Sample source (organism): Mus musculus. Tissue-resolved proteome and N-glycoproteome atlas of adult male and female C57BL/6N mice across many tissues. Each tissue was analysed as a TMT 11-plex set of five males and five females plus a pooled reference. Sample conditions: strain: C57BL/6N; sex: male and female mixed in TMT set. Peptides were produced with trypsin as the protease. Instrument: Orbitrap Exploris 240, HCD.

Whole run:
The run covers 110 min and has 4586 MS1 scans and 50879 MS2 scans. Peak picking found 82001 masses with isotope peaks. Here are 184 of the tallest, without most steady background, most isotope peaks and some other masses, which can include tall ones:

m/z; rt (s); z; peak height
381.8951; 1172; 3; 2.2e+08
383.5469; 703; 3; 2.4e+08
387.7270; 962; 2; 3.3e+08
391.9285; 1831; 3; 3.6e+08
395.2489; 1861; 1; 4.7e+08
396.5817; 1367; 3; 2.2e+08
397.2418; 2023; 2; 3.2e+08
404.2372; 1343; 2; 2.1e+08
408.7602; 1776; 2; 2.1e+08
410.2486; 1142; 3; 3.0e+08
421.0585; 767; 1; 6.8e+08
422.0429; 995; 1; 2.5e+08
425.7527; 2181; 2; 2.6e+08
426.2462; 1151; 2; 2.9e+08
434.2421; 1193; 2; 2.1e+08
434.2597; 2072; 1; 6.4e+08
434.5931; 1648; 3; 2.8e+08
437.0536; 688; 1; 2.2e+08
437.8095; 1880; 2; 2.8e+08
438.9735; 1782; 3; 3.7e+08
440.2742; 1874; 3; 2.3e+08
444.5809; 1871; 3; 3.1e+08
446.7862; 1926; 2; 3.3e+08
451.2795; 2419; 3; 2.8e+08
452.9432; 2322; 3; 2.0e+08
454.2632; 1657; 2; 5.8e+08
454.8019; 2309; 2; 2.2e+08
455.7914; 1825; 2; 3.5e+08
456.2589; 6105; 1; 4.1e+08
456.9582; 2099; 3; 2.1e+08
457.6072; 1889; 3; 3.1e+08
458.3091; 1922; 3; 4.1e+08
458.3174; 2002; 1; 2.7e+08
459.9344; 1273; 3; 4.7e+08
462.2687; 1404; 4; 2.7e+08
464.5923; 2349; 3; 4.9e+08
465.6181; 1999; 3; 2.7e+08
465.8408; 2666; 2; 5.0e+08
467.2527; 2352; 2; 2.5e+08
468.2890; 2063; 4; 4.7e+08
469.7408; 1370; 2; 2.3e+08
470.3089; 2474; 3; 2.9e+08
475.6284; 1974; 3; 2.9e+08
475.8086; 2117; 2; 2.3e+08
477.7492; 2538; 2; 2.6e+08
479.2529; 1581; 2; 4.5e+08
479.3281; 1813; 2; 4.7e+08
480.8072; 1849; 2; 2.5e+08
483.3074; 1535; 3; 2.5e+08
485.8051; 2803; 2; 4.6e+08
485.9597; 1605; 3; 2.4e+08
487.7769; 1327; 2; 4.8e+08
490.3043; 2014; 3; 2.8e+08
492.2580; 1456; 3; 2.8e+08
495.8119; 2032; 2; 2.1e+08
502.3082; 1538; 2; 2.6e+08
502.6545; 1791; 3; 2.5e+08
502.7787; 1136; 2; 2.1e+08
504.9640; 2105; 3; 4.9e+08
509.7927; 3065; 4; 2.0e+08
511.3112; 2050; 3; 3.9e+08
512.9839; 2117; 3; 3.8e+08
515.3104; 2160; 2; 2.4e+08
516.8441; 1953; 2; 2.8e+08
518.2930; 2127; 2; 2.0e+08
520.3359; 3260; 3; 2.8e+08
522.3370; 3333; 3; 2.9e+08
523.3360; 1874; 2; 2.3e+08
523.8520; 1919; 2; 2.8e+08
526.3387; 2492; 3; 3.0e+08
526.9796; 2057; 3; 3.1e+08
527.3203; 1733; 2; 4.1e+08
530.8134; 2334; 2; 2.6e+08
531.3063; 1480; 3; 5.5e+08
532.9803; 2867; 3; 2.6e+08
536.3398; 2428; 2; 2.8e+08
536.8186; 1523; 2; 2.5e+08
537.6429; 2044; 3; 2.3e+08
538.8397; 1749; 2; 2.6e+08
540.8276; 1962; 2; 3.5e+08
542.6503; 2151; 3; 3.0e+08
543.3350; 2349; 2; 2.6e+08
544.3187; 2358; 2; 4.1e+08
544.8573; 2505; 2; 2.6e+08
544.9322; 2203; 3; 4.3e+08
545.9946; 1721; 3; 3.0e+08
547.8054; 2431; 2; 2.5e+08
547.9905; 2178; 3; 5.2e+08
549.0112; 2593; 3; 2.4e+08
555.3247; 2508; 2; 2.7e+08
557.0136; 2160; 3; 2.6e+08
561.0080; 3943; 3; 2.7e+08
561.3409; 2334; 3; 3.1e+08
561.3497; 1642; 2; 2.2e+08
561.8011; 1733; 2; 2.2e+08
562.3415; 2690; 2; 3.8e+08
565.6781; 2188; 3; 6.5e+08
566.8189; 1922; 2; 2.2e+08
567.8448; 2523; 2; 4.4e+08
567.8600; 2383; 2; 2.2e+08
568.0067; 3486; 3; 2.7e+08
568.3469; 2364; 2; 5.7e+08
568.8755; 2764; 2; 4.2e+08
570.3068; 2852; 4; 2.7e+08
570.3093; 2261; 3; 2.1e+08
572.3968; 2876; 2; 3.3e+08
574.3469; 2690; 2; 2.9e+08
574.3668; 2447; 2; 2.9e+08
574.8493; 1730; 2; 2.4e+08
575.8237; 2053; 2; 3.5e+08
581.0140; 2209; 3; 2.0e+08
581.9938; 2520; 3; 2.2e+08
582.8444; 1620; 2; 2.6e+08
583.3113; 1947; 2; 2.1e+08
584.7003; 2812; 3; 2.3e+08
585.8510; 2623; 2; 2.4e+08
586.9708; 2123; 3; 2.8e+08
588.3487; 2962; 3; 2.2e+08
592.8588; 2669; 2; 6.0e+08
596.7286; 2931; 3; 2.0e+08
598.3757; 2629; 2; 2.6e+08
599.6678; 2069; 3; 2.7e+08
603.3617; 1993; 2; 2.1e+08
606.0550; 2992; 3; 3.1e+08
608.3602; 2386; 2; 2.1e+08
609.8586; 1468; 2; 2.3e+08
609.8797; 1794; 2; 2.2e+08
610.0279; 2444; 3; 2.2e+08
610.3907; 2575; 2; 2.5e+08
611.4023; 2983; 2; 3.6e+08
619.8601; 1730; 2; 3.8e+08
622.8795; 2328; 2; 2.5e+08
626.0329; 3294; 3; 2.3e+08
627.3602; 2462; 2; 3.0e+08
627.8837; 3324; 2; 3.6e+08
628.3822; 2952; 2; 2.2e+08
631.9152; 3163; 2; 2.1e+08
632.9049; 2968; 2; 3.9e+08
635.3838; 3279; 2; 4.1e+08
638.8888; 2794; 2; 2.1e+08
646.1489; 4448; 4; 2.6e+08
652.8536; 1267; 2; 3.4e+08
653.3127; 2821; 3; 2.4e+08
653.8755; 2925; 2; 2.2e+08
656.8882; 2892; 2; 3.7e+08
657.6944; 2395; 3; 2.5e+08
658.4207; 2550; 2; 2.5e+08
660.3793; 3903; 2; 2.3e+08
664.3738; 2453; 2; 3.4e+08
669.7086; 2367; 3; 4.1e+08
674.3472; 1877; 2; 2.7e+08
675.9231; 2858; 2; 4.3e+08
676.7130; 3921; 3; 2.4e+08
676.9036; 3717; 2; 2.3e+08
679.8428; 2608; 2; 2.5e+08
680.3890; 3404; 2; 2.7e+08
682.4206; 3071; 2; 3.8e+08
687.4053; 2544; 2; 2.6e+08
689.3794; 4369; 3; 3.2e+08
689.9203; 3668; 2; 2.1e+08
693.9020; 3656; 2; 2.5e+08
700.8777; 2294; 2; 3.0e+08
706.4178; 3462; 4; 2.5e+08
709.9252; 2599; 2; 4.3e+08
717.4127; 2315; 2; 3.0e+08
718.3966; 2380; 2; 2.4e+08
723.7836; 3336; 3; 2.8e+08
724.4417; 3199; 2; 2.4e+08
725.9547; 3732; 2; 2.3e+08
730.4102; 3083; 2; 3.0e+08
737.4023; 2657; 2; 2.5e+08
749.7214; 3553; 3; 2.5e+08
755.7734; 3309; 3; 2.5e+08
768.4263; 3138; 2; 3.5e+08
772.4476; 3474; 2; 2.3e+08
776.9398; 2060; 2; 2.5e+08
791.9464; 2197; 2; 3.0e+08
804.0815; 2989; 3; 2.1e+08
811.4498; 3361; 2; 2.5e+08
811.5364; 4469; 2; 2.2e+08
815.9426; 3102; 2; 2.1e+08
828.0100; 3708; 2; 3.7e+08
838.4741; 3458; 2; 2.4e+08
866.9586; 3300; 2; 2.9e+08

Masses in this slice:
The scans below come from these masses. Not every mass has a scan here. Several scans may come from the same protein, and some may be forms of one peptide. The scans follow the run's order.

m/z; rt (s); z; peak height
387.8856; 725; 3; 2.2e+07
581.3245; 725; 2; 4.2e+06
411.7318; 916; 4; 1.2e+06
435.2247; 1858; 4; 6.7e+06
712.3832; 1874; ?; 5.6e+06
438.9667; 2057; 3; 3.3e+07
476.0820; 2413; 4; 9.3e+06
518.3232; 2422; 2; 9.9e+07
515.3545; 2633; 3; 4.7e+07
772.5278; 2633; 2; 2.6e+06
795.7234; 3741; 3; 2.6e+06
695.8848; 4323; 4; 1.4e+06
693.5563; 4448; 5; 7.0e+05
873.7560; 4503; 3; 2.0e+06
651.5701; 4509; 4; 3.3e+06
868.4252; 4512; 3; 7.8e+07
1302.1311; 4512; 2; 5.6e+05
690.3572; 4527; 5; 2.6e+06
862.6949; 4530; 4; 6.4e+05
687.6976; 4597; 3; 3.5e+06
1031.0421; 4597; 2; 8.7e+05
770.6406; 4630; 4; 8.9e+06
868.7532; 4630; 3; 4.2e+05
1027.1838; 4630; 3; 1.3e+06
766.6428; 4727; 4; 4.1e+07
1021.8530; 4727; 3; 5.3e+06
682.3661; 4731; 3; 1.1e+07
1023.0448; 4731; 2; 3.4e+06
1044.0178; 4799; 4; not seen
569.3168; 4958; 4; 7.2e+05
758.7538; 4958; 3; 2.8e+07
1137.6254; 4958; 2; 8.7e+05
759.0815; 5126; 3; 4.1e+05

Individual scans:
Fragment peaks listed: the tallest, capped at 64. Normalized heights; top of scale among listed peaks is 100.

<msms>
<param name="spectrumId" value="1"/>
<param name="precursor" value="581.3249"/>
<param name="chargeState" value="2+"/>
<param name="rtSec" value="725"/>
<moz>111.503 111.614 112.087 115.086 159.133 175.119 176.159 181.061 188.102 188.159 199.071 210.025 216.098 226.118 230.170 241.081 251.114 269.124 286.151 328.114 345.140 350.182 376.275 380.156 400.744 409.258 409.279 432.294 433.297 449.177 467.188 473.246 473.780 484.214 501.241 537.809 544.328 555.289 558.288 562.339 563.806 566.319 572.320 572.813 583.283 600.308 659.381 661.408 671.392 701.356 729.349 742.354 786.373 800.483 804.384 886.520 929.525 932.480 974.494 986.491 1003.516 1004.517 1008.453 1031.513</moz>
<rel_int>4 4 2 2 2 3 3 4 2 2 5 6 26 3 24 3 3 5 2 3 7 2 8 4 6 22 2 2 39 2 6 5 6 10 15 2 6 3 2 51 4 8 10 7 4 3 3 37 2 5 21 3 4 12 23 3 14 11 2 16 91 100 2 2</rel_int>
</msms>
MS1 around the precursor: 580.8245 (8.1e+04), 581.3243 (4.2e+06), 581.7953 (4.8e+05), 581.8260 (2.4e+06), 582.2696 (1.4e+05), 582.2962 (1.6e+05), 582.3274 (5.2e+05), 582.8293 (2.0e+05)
Peak labels: y3 (562.339); y2 (433.297); y4 (661.408); b2 (216.098); cleaved tag (230.170); y5(2+) (409.258); b6 (729.349); b4 (501.241); y6-NH3 (929.525); y5-NH3 (800.483); b4-NH3 (484.214); prec-H2O(2+) (572.320); y1 (376.275); prec-NH3(2+) (572.813); b3 (345.140); y3-H2O (544.328); y5-NH3(2+) (400.744); y6(2+) (473.780); a6 (701.356); a4 (473.246); b2-NH3 (199.071); b7 (786.373); b5-NH3 (583.283); b5 (600.308); b3-NH3 (328.114); immonium R-NH3 (112.087); a2 (188.102); ER internal (286.151); y7(2+) (537.809)
Proposed sequence: SQERVEGK(tmt) (high)

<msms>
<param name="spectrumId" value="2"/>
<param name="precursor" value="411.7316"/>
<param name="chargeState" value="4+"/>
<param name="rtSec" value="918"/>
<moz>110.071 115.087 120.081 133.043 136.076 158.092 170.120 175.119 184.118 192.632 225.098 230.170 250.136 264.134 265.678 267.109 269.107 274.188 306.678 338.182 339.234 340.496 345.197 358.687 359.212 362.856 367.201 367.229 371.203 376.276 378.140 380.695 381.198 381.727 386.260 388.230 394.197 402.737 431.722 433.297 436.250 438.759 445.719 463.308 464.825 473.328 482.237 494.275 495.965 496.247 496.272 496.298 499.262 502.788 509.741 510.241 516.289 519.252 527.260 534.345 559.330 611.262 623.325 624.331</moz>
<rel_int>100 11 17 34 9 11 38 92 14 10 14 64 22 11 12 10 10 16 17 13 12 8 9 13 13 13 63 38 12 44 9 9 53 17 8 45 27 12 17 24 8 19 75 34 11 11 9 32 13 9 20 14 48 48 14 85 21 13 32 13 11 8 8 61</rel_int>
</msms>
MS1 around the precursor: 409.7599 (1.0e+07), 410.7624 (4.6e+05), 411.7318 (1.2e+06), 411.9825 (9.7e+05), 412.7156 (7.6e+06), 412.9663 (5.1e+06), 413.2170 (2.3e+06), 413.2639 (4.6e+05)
Peak labels: immonium H (110.071); y1 (175.119); cleaved tag (230.170); a2 (499.262); y6(2+) (502.788); b1 (367.229); immonium C(cam) (133.043); b2 (527.260); y6-NH3(2+) (494.275); y5(2+) (438.759); b1(2+) (184.118); y4 (519.252); a1 (339.234); y1-NH3 (158.092); b2(2+) (264.134); y7(2+) (559.330)
Proposed sequence: (tmt)-HC(cam)IQK(tmt)SQER (high)

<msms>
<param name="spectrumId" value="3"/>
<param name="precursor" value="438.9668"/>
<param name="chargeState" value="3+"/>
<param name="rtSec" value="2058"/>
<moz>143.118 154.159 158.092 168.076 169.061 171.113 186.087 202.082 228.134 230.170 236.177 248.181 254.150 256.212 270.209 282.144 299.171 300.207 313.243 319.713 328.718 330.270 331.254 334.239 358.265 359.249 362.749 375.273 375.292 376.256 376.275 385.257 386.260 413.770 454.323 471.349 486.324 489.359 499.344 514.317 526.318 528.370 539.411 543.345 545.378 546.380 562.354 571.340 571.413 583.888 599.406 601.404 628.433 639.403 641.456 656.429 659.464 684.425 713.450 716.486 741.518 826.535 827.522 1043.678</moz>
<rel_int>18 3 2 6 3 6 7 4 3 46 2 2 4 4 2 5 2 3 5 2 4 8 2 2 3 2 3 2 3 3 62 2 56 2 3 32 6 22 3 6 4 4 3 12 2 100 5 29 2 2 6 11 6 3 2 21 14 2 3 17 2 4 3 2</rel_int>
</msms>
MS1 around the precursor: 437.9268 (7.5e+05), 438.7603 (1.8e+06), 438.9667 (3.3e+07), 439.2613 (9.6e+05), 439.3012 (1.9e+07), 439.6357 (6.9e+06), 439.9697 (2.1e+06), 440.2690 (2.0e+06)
Peak labels: y3 (546.380); y1 (376.275); cleaved tag (230.170); b2 (471.349); y2 (489.359); b4 (656.429); GL-CO internal (143.118); y5 (716.486); y4 (659.464); K(tmt)QG internal (543.345); y7(2+) (601.404); QG internal (186.087); K(tmt)Q internal (486.324); b3 (599.406); a4 (628.433); GL internal (171.113); y3-H2O (528.370); b4(2+) (328.718); b6 (826.535); b4-NH3 (639.403); y1-H2O (358.265); b5-H2O(2+) (376.256); y6-NH3 (827.522); b2-NH3 (454.323); GLG internal (228.134); b3(2+) (300.207); b5(2+) (385.257); y1-NH3 (359.249); QGL internal (299.171); b6(2+) (413.770); QG-CO internal (158.092); a3 (571.413); y4-H2O (641.456); b2(2+) (236.177); b4-H2O(2+) (319.713)
Proposed sequence: IK(tmt)QGLGLK(tmt) (high)

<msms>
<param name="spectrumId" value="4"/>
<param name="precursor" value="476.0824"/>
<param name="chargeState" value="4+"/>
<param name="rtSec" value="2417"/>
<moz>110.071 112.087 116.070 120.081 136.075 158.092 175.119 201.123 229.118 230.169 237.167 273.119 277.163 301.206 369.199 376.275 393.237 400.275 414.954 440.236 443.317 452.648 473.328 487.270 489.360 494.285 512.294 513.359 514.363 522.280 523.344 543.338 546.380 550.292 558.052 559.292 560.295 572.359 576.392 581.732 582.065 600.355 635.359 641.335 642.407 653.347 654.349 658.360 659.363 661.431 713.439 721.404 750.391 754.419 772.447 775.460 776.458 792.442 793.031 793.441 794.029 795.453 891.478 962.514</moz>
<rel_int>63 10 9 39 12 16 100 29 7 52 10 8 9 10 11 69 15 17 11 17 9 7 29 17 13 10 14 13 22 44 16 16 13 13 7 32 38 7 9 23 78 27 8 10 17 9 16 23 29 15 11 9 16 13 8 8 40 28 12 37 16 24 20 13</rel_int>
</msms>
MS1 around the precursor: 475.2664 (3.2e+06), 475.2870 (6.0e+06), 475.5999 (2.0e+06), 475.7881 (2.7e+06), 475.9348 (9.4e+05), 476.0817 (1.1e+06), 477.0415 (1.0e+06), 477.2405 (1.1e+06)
Relative to scan 3, this peptide measures about 586.42 Da heavier. Recurring here: scan 3's y1, y2 and y3.
Peak labels: y1 (376.275); cleaved tag (230.169); y3 (546.380); y2 (489.360); b5(3+) (414.954); y7(4+) (301.206); b6(3+) (452.648)
Proposed sequence: (tmt)-K(tmt)IK(tmt)QGLGLK(tmt) (fairly high)

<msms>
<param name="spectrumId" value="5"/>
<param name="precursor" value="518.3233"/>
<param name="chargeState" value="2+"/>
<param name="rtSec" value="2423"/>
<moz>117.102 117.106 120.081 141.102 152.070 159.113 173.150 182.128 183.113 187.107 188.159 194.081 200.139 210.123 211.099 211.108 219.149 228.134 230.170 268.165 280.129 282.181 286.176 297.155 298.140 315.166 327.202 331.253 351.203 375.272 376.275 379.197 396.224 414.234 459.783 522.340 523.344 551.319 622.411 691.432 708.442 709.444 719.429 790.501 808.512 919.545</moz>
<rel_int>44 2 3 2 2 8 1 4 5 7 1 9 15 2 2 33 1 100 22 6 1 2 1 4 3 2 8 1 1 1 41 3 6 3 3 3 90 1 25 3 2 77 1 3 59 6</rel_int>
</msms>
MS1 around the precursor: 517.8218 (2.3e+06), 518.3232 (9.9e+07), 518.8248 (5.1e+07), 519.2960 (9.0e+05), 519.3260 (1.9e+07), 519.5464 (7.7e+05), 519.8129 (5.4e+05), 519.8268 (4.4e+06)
Peak labels: b2 (228.134); y2 (523.344); y4 (709.444); y5 (808.512); y1 (376.275); b2-NH3 (211.108); y3 (622.411); cleaved tag (230.170); a2 (200.139); VS-CO internal (159.113); b3 (327.202); VS internal (187.107); VSV-H2O internal (268.165); b4-H2O (396.224); y6-NH3 (919.545); QVS-H2O internal (297.155); y4-H2O (691.432); y5-H2O (790.501); immonium F (120.081); y6-H2O(2+) (459.783); b4 (414.234); QVS internal (315.166); b2-H2O (210.123); VSV internal (286.176)
Proposed sequence: VQVSVFK(tmt) (high)

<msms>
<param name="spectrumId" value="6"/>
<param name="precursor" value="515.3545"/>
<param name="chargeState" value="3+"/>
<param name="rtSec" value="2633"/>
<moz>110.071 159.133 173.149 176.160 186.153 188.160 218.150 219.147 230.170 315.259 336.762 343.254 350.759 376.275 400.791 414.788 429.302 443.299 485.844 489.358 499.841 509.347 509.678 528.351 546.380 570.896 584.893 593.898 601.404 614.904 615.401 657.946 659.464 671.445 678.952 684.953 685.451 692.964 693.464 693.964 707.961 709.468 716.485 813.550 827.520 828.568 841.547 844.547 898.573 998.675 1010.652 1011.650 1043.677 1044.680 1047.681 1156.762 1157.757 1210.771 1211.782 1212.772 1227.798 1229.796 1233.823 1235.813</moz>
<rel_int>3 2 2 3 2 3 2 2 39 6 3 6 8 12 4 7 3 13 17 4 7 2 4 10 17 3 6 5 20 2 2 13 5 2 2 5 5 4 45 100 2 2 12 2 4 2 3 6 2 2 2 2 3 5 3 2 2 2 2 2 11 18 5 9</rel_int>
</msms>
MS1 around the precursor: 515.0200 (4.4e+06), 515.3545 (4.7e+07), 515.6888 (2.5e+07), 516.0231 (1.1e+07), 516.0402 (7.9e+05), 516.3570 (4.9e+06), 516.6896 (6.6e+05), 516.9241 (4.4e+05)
Compared with scan 3, this peptide measures about 229.16 Da heavier. Recurring here: scan 3's y1, y2, y3, y4, y5 and y7(2+). Moved by the same mass, divided by the ion's charge: scan 3's b2(2+) to 350.759, b3 to 828.568, b3(2+) to 414.788, b4(2+) to 443.299, b5(2+) to 499.841.
Peak labels: cleaved tag (230.170); y7(2+) (601.404); y3 (546.380); b4(2+) (443.299); y1 (376.275); y5 (716.485); b6(2+) (528.351); b2(2+) (350.759); b3(2+) (414.788); b5(2+) (499.841); b1 (343.254); y6 (844.547); b7(2+) (584.893); a1 (315.259); y4 (659.464); prec-NH3(3+) (509.678); y2 (489.358); y6-NH3 (827.520); b5 (998.675); prec-H2O(3+) (509.347); b3 (828.568)
Proposed sequence: (tmt)-IK(tmt)QGLGLK(tmt) (high)

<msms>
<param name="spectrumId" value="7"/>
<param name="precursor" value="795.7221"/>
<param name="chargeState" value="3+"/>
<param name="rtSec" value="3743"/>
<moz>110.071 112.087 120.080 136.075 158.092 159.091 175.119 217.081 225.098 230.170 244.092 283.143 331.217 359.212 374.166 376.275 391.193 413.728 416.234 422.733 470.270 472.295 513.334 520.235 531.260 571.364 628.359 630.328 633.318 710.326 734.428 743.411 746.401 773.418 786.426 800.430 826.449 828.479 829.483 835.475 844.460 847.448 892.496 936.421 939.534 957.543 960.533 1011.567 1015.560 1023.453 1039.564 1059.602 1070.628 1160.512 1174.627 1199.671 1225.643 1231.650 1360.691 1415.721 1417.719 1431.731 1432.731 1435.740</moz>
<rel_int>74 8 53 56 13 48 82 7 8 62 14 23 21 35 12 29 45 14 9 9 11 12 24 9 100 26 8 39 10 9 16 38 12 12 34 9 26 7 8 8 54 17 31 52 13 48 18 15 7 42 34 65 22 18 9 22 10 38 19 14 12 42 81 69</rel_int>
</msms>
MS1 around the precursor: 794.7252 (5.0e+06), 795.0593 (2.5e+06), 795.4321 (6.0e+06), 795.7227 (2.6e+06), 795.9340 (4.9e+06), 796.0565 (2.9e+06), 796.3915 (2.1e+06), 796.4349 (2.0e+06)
Peak labels: y1 (175.119); immonium H (110.071); cleaved tag (230.170); immonium Y (136.075); immonium F (120.080); y7 (936.421); immonium W (159.091); y8 (1023.453); b10-H2O (1431.731); b1 (359.212); b7 (1039.564); b6 (892.496); b3 (571.364); a1 (331.217); y9 (1160.512); b4 (734.428); a7 (1011.567); y1-NH3 (158.092); b2 (472.295); b8 (1225.643); y5 (710.326); b5 (835.475); immonium R-NH3 (112.087)
Proposed sequence: (tmt)-ELVYTGFWHSPEC(cam)EFVR (high)

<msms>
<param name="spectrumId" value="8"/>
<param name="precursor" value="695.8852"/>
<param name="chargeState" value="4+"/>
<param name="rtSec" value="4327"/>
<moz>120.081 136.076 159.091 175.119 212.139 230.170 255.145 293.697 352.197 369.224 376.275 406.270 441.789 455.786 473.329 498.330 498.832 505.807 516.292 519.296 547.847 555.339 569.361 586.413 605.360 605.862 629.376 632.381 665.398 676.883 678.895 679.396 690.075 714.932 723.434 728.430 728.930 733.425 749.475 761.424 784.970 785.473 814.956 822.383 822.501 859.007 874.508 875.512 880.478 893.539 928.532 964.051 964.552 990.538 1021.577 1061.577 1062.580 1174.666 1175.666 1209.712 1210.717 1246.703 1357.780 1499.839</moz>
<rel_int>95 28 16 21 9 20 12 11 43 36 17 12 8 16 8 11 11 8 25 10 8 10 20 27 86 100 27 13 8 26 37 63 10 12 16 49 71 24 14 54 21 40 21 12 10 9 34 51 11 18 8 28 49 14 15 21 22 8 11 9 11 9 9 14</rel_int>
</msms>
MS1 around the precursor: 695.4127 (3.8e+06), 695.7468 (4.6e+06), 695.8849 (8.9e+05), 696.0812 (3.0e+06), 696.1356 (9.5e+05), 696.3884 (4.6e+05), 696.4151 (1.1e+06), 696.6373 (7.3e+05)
Peak labels: immonium F (120.081); b5 (761.424); b6 (874.508); immonium Y (136.076); y11(2+) (676.883); y12(2+) (733.425); y1 (175.119); y13(2+) (814.956); cleaved tag (230.170); b7 (1021.577); b4 (632.381); y14(2+) (880.478); y9(2+) (555.339); b3 (519.296); y8(2+) (505.807)
Proposed sequence: (tmt)-TTSLELFMYLNEVAGK(tmt)HGVGR (high)
Apparently also in the isolation window: (tmt)-SLRPGVAIADFVIFPPR/3 at m/z 695.41, with y3 (369.224); y4 (516.292); y5 (629.376); y7 (875.512); y8 (990.538); y9 (1061.577); y10 (1174.666); b10 (1209.712)

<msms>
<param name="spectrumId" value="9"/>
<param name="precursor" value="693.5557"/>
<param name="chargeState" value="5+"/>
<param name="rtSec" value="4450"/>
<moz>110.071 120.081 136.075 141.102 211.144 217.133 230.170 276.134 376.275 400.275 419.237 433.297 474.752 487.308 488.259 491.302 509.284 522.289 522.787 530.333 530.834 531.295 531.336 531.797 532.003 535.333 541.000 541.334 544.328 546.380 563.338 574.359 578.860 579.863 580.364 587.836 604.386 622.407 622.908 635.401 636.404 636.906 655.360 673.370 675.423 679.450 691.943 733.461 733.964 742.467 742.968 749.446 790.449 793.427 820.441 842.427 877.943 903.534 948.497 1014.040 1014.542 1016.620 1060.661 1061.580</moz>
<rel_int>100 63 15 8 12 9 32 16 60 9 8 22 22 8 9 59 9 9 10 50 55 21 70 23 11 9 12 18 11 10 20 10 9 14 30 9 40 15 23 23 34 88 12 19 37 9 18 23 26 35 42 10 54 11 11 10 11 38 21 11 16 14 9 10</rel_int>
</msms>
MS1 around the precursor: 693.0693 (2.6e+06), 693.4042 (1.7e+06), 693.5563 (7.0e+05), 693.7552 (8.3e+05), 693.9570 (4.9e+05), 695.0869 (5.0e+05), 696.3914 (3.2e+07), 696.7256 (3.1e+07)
Peak labels: immonium H (110.071); immonium F (120.081); cleaved tag (230.170); b3 (563.338); immonium Y (136.075); b5 (793.427); b2 (400.275)
Proposed sequence: (tmt)-GIYETPAGTILYHAHLDIEAFTM(ox)DREVR (low)

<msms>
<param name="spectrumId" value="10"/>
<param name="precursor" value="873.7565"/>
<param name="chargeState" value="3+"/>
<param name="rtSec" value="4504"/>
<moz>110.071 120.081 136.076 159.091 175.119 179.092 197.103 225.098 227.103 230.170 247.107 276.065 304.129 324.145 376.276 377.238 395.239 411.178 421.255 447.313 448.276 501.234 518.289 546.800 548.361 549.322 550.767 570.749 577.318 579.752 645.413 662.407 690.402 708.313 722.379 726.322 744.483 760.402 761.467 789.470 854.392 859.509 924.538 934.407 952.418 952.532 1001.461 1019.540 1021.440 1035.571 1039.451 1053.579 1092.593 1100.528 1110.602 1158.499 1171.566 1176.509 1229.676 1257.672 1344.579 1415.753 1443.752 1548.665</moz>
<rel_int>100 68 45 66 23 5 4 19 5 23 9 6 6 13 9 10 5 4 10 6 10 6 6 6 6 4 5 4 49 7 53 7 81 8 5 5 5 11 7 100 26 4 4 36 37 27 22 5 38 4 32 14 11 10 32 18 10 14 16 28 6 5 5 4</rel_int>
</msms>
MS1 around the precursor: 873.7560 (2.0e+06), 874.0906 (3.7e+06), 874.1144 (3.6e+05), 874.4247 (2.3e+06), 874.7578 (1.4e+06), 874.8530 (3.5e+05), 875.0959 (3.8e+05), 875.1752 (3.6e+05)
Peak labels: b5 (789.470); immonium H (110.071); b4 (690.402); immonium F (120.081); immonium W (159.091); b3 (577.318); immonium Y (136.076); y8-H2O (1021.440); y7 (952.418); y7-H2O (934.407); b8 (1110.602); y8 (1039.451); b9 (1257.672); b6 (952.532); cleaved tag (230.170); y1 (175.119); HS internal (225.098); y9-H2O (1158.499); a9 (1229.676); b7 (1053.579); y9 (1176.509); WH internal (324.145); b8-H2O (1092.593); b2 (448.276); b1 (377.238); y3 (421.255); a4 (662.407); y9-H2O(2+) (579.752); y10-H2O (1344.579); a10 (1415.753); b10 (1443.752); b7-H2O (1035.571); WHS internal (411.178); HS-CO internal (197.103); a3 (549.322); y12-H2O (1548.665); a6 (924.538)
Proposed sequence: (tmt)-FAELVYTGFWHSP(ox)EC(cam)EFVR (low)

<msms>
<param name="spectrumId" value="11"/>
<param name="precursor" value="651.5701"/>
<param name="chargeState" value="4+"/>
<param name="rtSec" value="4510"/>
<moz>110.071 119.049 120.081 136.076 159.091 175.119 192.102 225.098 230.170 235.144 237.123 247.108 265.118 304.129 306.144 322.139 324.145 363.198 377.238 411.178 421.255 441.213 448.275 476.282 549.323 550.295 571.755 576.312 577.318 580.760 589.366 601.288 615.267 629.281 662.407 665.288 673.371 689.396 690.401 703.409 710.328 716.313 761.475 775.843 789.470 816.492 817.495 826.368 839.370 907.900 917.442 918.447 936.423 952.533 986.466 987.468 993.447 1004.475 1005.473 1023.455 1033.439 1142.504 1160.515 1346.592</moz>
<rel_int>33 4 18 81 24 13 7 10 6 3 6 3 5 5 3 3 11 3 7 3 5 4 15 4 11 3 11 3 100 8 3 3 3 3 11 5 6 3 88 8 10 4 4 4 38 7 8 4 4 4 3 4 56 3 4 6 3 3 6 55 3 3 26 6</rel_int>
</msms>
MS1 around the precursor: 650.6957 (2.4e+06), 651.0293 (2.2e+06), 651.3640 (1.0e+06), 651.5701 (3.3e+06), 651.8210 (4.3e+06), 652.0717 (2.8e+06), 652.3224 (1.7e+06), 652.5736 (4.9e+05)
Against scan 7, this peptide measures about 218.11 Da heavier. The peaks in common include scan 7's y1, y5, y7, y8 and y9. Shifted by that mass: scan 7's b1 to 577.318 (b3 here), b2 to 690.401 (b4 here), b3 to 789.470 (b5 here), b4 to 952.533 (b6 here).
Peak labels: b3 (577.318); b4 (690.401); immonium Y (136.076); y7 (936.423); y8 (1023.455); b5 (789.470); immonium H (110.071); y9 (1160.515); immonium W (159.091); immonium F (120.081); b2 (448.275); y1 (175.119); a3 (549.323); a4 (662.407); y9-H2O(2+) (571.755); WH internal (324.145); HS internal (225.098); y5 (710.328); y9(2+) (580.760); b1 (377.238); y10 (1346.592); YT-CO internal (237.123); cleaved tag (230.170); y3 (421.255); y10-NH3(2+) (665.288); YTG-H2O internal (304.129); YT internal (265.118); y13(2+) (826.368); y6 (839.370); a5 (761.475); y14(2+) (907.900); y12(2+) (775.843); y9-H2O (1142.504); TGF internal (306.144); b6 (952.533); WHS internal (411.178); YT-H2O internal (247.108); YTG internal (322.139); y4 (550.295)
Proposed sequence: (tmt)-FAELVYTGFWHSPEC(cam)EFVR (high)

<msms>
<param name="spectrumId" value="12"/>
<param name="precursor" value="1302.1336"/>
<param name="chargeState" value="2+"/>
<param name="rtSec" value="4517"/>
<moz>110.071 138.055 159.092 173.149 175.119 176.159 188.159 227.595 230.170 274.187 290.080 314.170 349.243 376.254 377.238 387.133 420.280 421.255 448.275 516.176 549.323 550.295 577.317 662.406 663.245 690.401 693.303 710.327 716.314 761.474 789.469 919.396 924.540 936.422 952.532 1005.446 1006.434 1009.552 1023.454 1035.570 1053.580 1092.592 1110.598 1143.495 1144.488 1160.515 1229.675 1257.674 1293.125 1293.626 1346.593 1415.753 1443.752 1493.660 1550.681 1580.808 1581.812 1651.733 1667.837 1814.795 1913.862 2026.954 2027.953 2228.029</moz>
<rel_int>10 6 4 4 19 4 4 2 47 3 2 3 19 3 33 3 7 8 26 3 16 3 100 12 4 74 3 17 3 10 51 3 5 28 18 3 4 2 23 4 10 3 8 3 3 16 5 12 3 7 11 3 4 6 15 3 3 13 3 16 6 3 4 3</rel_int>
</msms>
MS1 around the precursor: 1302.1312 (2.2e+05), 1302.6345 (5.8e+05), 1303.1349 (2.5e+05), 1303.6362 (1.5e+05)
Same neutral mass as scan 11, at another charge and at about the same time. Recurring here: that scan's y1, y3, y4, y5, y7, y8, y9 and y10.
Peak labels: b3 (577.317); b4 (690.401); b5 (789.469); cleaved tag (230.170); b1 (377.238); y7 (936.422); b2 (448.275); y8 (1023.454); y1 (175.119); a1 (349.243); b6 (952.532); y5 (710.327); y14 (1814.795); y9 (1160.515); a3 (549.323); y12 (1550.681); y13 (1651.733); a4 (662.406); b9 (1257.674); y10 (1346.593); b7 (1053.580); immonium H (110.071); a5 (761.474); b8 (1110.598); y3 (421.255); a2 (420.280); prec-NH3(2+) (1293.626); y15 (1913.862); y11 (1493.660); a9 (1229.675); a6 (924.540); immonium W (159.092); b10 (1443.752); PEC(cam)EF internal (663.245); y16 13C (2027.953); b7-H2O (1035.570); y8-NH3 (1006.434); b8-H2O (1092.592); y8-H2O (1005.446); b11 13C (1581.812); y7-NH3 (919.396); a10 (1415.753); PEC(cam) internal (387.133); b12 (1667.837); AEL internal (314.170); y2 (274.187); prec-H2O(2+) (1293.125); y9-NH3 13C (1144.488); y16 (2026.954); PEC(cam)E internal (516.176); y5-NH3 (693.303); y9-NH3 (1143.495); y4 (550.295); b11 (1580.808); EC(cam) internal (290.080)
Proposed sequence: (tmt)-FAELVYTGFWHSPEC(cam)EFVR (high)

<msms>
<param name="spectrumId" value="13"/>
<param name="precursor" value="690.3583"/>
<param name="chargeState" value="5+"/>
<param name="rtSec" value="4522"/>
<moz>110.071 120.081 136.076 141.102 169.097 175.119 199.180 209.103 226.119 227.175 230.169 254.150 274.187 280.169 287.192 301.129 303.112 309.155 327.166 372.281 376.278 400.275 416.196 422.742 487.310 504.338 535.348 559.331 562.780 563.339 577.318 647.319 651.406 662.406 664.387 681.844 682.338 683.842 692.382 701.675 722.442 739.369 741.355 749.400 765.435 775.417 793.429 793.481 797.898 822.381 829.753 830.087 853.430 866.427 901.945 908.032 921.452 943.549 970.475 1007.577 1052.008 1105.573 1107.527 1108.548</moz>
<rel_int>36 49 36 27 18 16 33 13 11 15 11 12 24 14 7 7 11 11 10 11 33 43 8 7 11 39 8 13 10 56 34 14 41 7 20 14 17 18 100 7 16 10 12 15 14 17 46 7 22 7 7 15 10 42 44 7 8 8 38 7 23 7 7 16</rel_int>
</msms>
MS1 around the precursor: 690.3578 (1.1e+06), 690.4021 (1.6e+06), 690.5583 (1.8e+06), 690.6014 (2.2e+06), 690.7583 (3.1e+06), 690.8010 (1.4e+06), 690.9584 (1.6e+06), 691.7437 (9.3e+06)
Peak labels: b4 (692.382); b3 (563.339); immonium F (120.081); b5 (793.429); y15(2+) (901.945); b2 (400.275); y14(2+) (866.427); y16(2+) (970.475); immonium Y (136.076); immonium H (110.071); IL-CO internal (199.180); PA-CO internal (141.102); y2 (274.187); y17(2+) (1052.008); y13(2+) (797.898); a4 (664.387); y11(2+) (683.842); PA internal (169.097); y1 (175.119); y18(2+) (1108.548); y21(3+) 13C (830.087); IL internal (227.175); a5 (765.435); y16(3+) (647.319); y4(2+) (280.169); y4 (559.331); HA internal (209.103); y12(2+) (741.355); a2 (372.281); cleaved tag (230.169); PAG internal (226.119); TPAG internal (327.166); y9(2+) (562.780); y22(3+) (853.430); y18(3+) (739.369); a3 (535.348); y17(3+) (701.675); y9-NH3 (1107.527); y21(3+) (829.753); b1 (287.192); YH internal (301.129)
Proposed sequence: (tmt)-GIYETPAGTILYHAHLDIEAFTMDREVR (high)

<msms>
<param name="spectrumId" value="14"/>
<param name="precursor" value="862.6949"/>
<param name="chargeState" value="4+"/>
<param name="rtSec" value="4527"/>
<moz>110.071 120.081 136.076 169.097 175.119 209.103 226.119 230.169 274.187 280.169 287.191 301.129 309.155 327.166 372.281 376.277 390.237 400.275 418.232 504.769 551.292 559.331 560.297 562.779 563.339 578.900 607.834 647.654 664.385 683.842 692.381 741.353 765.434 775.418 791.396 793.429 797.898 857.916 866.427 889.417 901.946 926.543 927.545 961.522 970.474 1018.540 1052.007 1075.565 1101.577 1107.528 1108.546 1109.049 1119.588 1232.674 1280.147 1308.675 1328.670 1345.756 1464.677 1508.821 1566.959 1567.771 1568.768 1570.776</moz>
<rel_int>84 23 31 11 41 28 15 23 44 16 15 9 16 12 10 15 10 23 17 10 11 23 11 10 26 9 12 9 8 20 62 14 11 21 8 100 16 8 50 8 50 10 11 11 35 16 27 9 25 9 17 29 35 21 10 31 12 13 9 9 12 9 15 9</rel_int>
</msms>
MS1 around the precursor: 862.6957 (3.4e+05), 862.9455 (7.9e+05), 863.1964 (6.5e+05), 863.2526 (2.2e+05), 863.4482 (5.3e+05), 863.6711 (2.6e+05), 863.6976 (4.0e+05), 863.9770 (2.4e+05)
The same neutral mass as scan 13, in a different charge state and at about the same time. Recurring here: scan 13's y11(2+), y12(2+), y13(2+), y14(2+), y15(2+), y16(2+), y17(2+) and y18(2+).
Peak labels: b5 (793.429); immonium H (110.071); b4 (692.381); y14(2+) (866.427); y15(2+) (901.946); y2 (274.187); y1 (175.119); b9 (1119.588); y16(2+) (970.474); immonium Y (136.076); y18(2+) 13C (1109.049); HA internal (209.103); y17(2+) (1052.007); b3 (563.339); b9-H2O (1101.577); cleaved tag (230.169); immonium F (120.081); y4 (559.331); b2 (400.275); b10 (1232.674); y11(2+) (683.842); y18(2+) (1108.546); y13(2+) (797.898); b8 (1018.540); y4(2+) (280.169); PAG internal (226.119); b1 (287.191); y12(2+) (741.353); b11 (1345.756); TPAG internal (327.166); a5 (765.434); b7 (961.522); PA internal (169.097); a2 (372.281); y9(2+) (562.779); ILY internal (390.237); y12-NH3 (1464.677); b12 (1508.821); YH internal (301.129); y9-NH3 (1107.528); y14-NH3(2+) (857.916); a4 (664.385); y7-NH3 (889.417)
Proposed sequence: (tmt)-GIYETPAGTILYHAHLDIEAFTMDREVR (high)

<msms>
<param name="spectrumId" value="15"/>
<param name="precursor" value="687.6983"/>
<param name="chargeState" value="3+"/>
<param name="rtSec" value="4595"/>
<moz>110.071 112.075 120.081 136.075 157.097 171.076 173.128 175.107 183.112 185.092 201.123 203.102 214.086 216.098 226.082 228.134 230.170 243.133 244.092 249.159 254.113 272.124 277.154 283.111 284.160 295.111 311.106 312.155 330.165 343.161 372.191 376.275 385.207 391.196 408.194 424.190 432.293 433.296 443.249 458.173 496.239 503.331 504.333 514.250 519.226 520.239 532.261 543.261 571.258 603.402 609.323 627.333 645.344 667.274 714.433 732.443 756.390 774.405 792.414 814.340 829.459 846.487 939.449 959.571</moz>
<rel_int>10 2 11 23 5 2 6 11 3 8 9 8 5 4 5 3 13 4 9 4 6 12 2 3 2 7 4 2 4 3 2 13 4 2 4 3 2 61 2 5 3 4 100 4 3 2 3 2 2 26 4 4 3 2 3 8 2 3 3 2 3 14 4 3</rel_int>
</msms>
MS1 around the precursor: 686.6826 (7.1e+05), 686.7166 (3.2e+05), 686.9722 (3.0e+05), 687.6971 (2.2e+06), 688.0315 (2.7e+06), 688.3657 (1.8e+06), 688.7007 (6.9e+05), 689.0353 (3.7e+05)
Peak labels: y3 (504.333); y2 (433.296); y4 (603.402); immonium Y (136.075); y6 (846.487); cleaved tag (230.170); y1 (376.275); b3-H2O (272.124); immonium F (120.081); a2 (175.107); NE internal (244.092); SL internal (201.123); y5 (732.443); b2-H2O (185.092); b2 (203.102); FM(ox) internal (295.111); SL-CO internal (173.128); NE-H2O internal (226.082); FM(ox)Y internal (458.173); M(ox)Y internal (311.106); SLE internal (330.165); NE-CO internal (216.098); LE internal (243.133); b6-H2O (627.333); b4-H2O (385.207); LFM(ox) internal (408.194); YL-CO internal (249.159); b5-H2O (514.250); b8 (939.449); M(ox)Y-CO internal (283.111); y5-H2O (714.433); M(ox)YL internal (424.190); LN internal (228.134); NEV internal (343.161); b5 (532.261); b7-H2O (774.405); y7 (959.571); b7 (792.414); SL-H2O internal (183.112); b6 (645.344); y6-NH3 (829.459); LFM(ox)Y internal (571.258); SLEL internal (443.249); YL internal (277.154); SLE-H2O internal (312.155); YLN internal (391.196); YLNE internal (520.239)
Proposed sequence: TTSLELFM(ox)YLNEVAGK(tmt) (high)

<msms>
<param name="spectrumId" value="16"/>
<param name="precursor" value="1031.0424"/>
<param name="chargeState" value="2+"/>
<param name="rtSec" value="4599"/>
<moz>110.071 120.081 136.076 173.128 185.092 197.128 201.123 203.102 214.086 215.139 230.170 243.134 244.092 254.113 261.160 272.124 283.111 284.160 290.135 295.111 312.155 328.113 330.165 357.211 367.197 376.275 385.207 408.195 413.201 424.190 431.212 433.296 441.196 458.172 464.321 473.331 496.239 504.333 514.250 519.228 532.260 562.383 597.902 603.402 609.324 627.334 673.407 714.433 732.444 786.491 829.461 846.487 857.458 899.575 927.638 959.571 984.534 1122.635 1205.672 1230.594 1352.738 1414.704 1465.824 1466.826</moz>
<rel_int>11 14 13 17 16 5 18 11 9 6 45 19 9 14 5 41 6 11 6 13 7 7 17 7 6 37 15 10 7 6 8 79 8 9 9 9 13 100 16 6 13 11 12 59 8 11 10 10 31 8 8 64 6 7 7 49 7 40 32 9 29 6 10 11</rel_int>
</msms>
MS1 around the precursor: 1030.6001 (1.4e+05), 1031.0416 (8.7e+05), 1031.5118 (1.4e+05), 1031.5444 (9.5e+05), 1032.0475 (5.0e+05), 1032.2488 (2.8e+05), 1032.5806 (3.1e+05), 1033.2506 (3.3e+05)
The same neutral mass as scan 15, at another charge and at about the same time. Recurring here: scan 15's b5, y1, y2, y3, y4, y5, y6 and y7.
Peak labels: y3 (504.333); y2 (433.296); y6 (846.487); y4 (603.402); y7 (959.571); cleaved tag (230.170); b3-H2O (272.124); y8 (1122.635); y1 (376.275); y9-CH4SO (1205.672); y5 (732.444); y10-CH4SO (1352.738); LE internal (243.134); SL internal (201.123); SLE internal (330.165); SL-CO internal (173.128); b2-H2O (185.092); b5-H2O (514.250); b4-H2O (385.207); immonium F (120.081); FM(ox) internal (295.111); b5 (532.260); immonium Y (136.076); b2 (203.102); b6-H2O (627.334); y11-CH4SO 13C (1466.826); y5-H2O (714.433); LFM(ox) internal (408.195); y11-CH4SO (1465.824); NE internal (244.092); FM(ox)Y internal (458.172); y6-NH3 (829.461); TSLE internal (431.212); SLE-H2O internal (312.155); b3 (290.135); LE-CO internal (215.139); M(ox)YL internal (424.190); LF internal (261.160)
Proposed sequence: TTSLELFM(ox)YLNEVAGK(tmt) (high)

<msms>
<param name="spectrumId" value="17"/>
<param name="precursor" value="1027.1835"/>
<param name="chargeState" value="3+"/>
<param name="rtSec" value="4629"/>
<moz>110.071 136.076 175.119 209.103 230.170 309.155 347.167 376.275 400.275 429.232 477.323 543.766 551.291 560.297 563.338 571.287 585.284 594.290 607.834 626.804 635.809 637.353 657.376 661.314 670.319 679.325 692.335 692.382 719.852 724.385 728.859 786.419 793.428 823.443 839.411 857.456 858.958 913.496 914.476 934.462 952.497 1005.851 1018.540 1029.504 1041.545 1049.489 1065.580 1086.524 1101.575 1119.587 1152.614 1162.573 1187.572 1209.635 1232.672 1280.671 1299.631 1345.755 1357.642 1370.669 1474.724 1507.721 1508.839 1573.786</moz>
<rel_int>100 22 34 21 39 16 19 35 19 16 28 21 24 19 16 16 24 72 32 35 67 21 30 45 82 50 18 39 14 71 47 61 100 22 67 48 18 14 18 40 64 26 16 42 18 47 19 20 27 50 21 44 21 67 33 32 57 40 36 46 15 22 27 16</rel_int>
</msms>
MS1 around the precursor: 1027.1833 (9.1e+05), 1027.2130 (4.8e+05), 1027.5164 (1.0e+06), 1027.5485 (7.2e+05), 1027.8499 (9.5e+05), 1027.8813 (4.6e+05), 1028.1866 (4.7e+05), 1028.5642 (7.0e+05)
Against scan 14, this peptide measures about 368.22 Da lighter. The peaks in common include scan 14's b3, b4, b5, b8, b9, b10, b11 and y1.
Peak labels: immonium H (110.071); b5 (793.428); y11-CH4SO (1299.631); b9 (1119.587); y9-CH4SO (1049.489); y12-CH4SO (1370.669); y10-CH4SO (1162.573); b11 (1345.755); y8-CH4SO (934.462); b4 (692.382); cleaved tag (230.170); y1 (175.119); b10 (1232.672); b9-H2O (1101.575); prec-CH4SO(3+) (1005.851); immonium Y (136.076); b13(2+) (823.443); y13-CH4SO (1507.721); y19-H2O(2+) (1086.524); b2 (400.275); b17(2+) (1041.545); y6-CH4SO (692.335); b14(2+) (858.958); b8 (1018.540); b3 (563.338)
Proposed sequence: (tmt)-GIYETPAGTILYHAHLDIEAFTM(ox)DR (high)

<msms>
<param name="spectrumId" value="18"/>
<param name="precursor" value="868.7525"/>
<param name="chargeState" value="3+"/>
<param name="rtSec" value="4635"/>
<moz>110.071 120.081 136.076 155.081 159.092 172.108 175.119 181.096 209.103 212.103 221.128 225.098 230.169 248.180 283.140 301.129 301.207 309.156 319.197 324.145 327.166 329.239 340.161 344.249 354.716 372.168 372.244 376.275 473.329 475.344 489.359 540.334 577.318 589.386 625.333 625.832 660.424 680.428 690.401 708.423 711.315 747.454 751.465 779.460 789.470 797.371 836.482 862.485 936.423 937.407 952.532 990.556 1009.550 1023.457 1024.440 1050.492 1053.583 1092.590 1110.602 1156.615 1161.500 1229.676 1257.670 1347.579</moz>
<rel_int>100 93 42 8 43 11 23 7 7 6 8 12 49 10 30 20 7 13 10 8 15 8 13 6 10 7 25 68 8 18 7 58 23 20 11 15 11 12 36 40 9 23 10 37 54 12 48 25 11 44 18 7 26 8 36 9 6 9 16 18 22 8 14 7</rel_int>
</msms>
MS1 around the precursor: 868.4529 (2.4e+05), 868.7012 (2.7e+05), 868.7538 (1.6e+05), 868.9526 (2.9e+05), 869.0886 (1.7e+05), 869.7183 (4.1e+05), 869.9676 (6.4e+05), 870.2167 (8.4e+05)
Peak labels: -
Proposed sequence: not identified

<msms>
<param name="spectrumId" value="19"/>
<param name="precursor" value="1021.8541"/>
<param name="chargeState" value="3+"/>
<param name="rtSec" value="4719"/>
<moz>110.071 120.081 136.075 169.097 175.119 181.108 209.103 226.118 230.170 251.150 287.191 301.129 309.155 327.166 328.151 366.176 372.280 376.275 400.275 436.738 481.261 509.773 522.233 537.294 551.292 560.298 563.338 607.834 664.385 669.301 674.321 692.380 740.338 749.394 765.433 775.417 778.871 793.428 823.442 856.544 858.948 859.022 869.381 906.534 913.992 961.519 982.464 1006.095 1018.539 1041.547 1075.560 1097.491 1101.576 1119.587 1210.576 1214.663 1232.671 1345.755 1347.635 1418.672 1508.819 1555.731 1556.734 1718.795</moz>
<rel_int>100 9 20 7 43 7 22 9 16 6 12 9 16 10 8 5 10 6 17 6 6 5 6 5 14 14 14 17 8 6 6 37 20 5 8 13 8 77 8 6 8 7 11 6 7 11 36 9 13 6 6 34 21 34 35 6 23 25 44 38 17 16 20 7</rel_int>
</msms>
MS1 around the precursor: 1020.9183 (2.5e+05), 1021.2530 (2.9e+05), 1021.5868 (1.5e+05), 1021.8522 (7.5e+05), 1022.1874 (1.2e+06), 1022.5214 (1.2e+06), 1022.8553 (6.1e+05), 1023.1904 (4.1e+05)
Against scan 17, this peptide measures about 15.99 Da lighter. Shared peaks include scan 17's b5, b8, b9, b10, b11, b13(2+), b17(2+) and y1.
Peak labels: immonium H (110.071); b5 (793.428); y11 (1347.635); y1 (175.119); y12 (1418.672); b4 (692.380); y8 (982.464); y10 (1210.576); y9 (1097.491); b9 (1119.587); b11 (1345.755); b10 (1232.671); HA internal (209.103); b9-H2O (1101.576); y13 13C (1556.734); immonium Y (136.075); y6 (740.338); b12 (1508.819); b2 (400.275); cleaved tag (230.170); y13 (1555.731); b3 (563.338); b8 (1018.539); b5-H2O (775.417); b1 (287.191); b7 (961.519); y7 (869.381); a2 (372.280); TPAG internal (327.166); immonium F (120.081); YH internal (301.129); PAG internal (226.118); a4 (664.385); a5 (765.433); b13(2+) (823.442); ETP internal (328.151); HA-CO internal (181.108); y14 (1718.795); PA internal (169.097); b17(2+) (1041.547); HL internal (251.150); y4 (522.233); y5 (669.301); y11(2+) (674.321); b10-H2O (1214.663); HLD internal (366.176)
Proposed sequence: (tmt)-GIYETPAGTILYHAHLDIEAFTMDR (high)

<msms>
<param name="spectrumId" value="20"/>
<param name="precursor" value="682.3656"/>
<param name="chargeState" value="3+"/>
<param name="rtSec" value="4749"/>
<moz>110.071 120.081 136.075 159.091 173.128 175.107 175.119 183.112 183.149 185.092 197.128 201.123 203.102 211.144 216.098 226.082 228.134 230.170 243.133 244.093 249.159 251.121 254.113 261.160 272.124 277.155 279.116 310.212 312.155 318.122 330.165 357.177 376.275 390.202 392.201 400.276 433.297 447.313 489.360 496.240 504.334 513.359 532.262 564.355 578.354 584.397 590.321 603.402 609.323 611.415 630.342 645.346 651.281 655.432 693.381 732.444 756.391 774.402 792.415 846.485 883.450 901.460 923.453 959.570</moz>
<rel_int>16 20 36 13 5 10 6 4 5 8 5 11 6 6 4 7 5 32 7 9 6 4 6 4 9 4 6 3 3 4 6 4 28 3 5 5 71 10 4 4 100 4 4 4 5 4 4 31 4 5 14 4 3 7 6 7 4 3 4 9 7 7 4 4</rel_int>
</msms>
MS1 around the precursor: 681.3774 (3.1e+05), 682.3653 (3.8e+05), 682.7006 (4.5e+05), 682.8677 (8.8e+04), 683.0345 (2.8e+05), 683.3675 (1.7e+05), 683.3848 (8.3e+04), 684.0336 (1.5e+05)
Relative to scan 16, this peptide measures about 16.00 Da lighter. The peaks in common include scan 16's b5, y1, y2, y3, y4, y5, y6 and y7.
Peak labels: y3 (504.334); y2 (433.297); immonium Y (136.075); cleaved tag (230.170); y4 (603.402); y1 (376.275); immonium F (120.081); SL internal (201.123); a2 (175.107); NE internal (244.093); y6 (846.485); b3-H2O (272.124); b2-H2O (185.092); y5 (732.444); NE-H2O internal (226.082); LE internal (243.133); FM internal (279.116); YL-CO internal (249.159); b2 (203.102); SLE internal (330.165); LN internal (228.134); SL-CO internal (173.128); LFM internal (392.201); SL-H2O internal (183.112); NE-CO internal (216.098); FM-CO internal (251.121); LF internal (261.160); b7 (792.415); b8 (923.453); b5 (532.262); YL internal (277.155); b6 (645.346); LNE internal (357.177); y7 (959.570); SLE-H2O internal (312.155); b7-H2O (774.402); ELF internal (390.202)
Proposed sequence: TTSLELFMYLNEVAGK(tmt) (high)

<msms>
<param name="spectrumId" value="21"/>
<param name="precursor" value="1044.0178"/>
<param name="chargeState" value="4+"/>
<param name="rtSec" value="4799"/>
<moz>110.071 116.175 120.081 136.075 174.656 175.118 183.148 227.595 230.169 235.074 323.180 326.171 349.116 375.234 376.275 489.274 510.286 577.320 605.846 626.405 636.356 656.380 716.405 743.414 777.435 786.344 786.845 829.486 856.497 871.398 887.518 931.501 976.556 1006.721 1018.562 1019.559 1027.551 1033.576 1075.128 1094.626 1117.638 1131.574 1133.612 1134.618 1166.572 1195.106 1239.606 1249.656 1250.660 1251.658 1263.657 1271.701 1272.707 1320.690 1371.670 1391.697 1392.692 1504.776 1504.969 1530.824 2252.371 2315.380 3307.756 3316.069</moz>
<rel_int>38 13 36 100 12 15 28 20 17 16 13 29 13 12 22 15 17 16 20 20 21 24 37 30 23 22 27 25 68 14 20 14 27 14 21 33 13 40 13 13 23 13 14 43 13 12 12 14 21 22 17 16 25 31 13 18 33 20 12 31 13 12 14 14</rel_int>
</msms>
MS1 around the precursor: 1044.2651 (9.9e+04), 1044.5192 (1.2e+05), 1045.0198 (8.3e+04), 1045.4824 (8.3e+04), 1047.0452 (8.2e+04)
Peak labels: immonium Y (136.075); b6 (856.497); y10 (1134.618); y9 (1033.576); y6 (716.405); immonium F (120.081); b7 (1019.559); y12 (1320.690); y14 (1530.824); b5 (743.414); PID internal (326.171); y8 (976.556); y7 (829.486); b4 (656.380); b11 (1504.776); b10 (1391.697); cleaved tag (230.169); SM(ox) internal (235.074); y4 (489.274); y1 (175.118); b8 (1133.612); SM(ox)N internal (349.116); y3 (375.234)
Proposed sequence: (tmt)-ESPLSLYNEELVSM(ox)NVQGDYEPIDATGFININSLR (high)

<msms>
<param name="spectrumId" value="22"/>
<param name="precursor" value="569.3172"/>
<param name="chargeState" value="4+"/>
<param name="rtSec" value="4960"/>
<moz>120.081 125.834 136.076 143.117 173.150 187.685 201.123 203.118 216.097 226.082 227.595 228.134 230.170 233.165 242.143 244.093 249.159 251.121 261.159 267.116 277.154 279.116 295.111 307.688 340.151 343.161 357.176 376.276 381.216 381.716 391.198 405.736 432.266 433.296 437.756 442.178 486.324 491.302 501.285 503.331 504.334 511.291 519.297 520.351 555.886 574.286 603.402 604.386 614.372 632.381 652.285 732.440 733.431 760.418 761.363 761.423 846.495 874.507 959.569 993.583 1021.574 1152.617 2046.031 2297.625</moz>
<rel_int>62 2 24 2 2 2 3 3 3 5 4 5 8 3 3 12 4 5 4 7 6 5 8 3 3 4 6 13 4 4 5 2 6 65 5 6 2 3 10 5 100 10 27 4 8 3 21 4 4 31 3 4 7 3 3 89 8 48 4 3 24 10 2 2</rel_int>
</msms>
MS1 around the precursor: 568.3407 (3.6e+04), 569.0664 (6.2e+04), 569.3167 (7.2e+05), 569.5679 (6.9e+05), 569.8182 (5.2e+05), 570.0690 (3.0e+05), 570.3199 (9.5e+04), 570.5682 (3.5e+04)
Relative to scan 20, the neutral mass is about 229.16 Da heavier. The peaks in common include scan 20's y1, y2, y3, y4, y5, y6 and y7. Shifted by that mass: scan 20's b2 to 432.266, b5 to 761.423, b6 to 874.507, b7 to 1021.574, b8 to 1152.617.
Peak labels: y3 (504.334); b5 (761.423); y2 (433.296); immonium F (120.081); b6 (874.507); b4 (632.381); b3 (519.297); immonium Y (136.076); b7 (1021.574); y4 (603.402); y1 (376.276); NE internal (244.093); b3-H2O (501.285); b8 (1152.617); cleaved tag (230.170); y6 (846.495); MY internal (295.111); MY-CO internal (267.116); a5 (733.431); FMY internal (442.178); YL internal (277.154); LNE internal (357.176); b2 (432.266); NE-H2O internal (226.082); FM-CO internal (251.121); FM internal (279.116); LN internal (228.134); YLN internal (391.198); NEV internal (343.161); YL-CO internal (249.159); a4 (604.386); b4-H2O (614.372); LF internal (261.159); y7 (959.569); y5 (732.440); a3 (491.302); LF-CO internal (233.165); NE-CO internal (216.097); SL internal (201.123); a7 (993.583); y3-H2O (486.324)
Proposed sequence: (tmt)-TTSLELFMYLNEVAGK(tmt) (high)

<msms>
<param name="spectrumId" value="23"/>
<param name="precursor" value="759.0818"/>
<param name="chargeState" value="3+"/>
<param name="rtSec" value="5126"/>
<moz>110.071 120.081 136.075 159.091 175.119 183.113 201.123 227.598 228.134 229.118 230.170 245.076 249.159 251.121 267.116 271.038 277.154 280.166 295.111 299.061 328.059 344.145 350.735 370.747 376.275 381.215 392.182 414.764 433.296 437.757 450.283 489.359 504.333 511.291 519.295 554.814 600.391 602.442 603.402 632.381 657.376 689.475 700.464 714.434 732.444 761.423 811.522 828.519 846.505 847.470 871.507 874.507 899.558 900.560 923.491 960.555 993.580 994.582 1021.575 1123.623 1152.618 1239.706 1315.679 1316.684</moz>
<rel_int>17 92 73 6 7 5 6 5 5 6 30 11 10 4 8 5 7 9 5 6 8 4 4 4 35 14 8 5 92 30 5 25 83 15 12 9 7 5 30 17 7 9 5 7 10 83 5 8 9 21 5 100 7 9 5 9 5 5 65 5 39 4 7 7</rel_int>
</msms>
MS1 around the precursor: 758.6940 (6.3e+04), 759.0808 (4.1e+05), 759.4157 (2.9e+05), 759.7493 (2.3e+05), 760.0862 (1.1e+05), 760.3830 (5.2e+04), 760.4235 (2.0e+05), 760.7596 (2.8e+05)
Relative to scan 22, the neutral mass is about 0.98 Da heavier. Recurring here: that scan's b6, b7, b8, y1, y2, y3, y4 and y5. Moved by the same mass: that scan's y6 to 847.470, y7 to 960.555.
Peak labels: b6 (874.507); immonium F (120.081); y2 (433.296); b5 (761.423); y3 (504.333); immonium Y (136.075); b7 (1021.575); b8 (1152.618); y1 (376.275); cleaved tag (230.170); y4 (603.402); y6 (847.470); b4 (632.381); b3 (519.295); N(deam)E internal (245.076); YL-CO internal (249.159); y5 (732.444); y7 (960.555); YLN(deam) internal (392.182); MY-CO internal (267.116); b9 13C (1316.684); b9 (1315.679); YL internal (277.154); y5-H2O (714.434); LN(deam) internal (229.118); SL internal (201.123); VAG internal (228.134); a7 13C (994.582); a7 (993.580); SL-H2O internal (183.113); y8 (1123.623); MY internal (295.111); N(deam)EV internal (344.145)
Proposed sequence: (tmt)-TTSLELFMYLN(deam)EVAGK(tmt) (high)

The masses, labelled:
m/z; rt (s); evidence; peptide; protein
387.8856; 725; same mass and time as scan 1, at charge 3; SQERVEGK(tmt); Ass1
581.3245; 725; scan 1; SQERVEGK(tmt); Ass1
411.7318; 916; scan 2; (tmt)-HC(cam)IQK(tmt)SQER; Ass1
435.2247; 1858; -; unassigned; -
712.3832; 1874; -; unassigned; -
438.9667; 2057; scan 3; IK(tmt)QGLGLK(tmt); Ass1
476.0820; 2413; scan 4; (tmt)-K(tmt)IK(tmt)QGLGLK(tmt); Ass1
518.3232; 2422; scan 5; VQVSVFK(tmt); Ass1
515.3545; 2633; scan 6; (tmt)-IK(tmt)QGLGLK(tmt); Ass1
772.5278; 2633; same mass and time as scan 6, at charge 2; (tmt)-IK(tmt)QGLGLK(tmt); Ass1
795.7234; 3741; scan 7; (tmt)-ELVYTGFWHSPEC(cam)EFVR; Ass1
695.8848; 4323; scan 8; (tmt)-TTSLELFMYLNEVAGK(tmt)HGVGR; Ass1
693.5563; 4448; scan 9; (tmt)-GIYETPAGTILYHAHLDIEAFTM(ox)DREVR (uncertain); Ass1, if the peptide is right
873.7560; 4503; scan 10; (tmt)-FAELVYTGFWHSP(ox)EC(cam)EFVR (only a guess); Ass1, if the peptide is right
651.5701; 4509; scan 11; (tmt)-FAELVYTGFWHSPEC(cam)EFVR; Ass1
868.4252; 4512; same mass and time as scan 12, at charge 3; (tmt)-FAELVYTGFWHSPEC(cam)EFVR; Ass1
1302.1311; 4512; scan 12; (tmt)-FAELVYTGFWHSPEC(cam)EFVR; Ass1
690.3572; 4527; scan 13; (tmt)-GIYETPAGTILYHAHLDIEAFTMDREVR; Ass1
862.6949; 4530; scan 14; (tmt)-GIYETPAGTILYHAHLDIEAFTMDREVR; Ass1
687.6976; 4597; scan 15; TTSLELFM(ox)YLNEVAGK(tmt); Ass1
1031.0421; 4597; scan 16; TTSLELFM(ox)YLNEVAGK(tmt); Ass1
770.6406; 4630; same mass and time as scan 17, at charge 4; (tmt)-GIYETPAGTILYHAHLDIEAFTM(ox)DR; Ass1
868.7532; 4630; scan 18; unassigned; -
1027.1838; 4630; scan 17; (tmt)-GIYETPAGTILYHAHLDIEAFTM(ox)DR; Ass1
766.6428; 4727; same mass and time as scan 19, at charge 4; (tmt)-GIYETPAGTILYHAHLDIEAFTMDR; Ass1
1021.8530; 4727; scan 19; (tmt)-GIYETPAGTILYHAHLDIEAFTMDR; Ass1
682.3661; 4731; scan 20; TTSLELFMYLNEVAGK(tmt); Ass1
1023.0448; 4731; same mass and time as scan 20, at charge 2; TTSLELFMYLNEVAGK(tmt); Ass1
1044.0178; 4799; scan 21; (tmt)-ESPLSLYNEELVSM(ox)NVQGDYEPIDATGFININSLR; Ass1
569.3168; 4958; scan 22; (tmt)-TTSLELFMYLNEVAGK(tmt); Ass1
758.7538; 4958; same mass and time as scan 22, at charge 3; (tmt)-TTSLELFMYLNEVAGK(tmt); Ass1
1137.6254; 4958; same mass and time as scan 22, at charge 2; (tmt)-TTSLELFMYLNEVAGK(tmt); Ass1
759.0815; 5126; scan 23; (tmt)-TTSLELFMYLN(deam)EVAGK(tmt); Ass1

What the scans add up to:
- Scans 1, 2, 3, 4, 5, 6, 7, 8, 11, 12, 13, 14, 15, 16, 17, 19, 20, 21, 22 and 23: 12 peptides of Argininosuccinate synthase (Ass1, P16460). These scans cover residues 245-265, 280-355 and 364-398 of its 412 residues. Scans 9 and 10 may belong here too.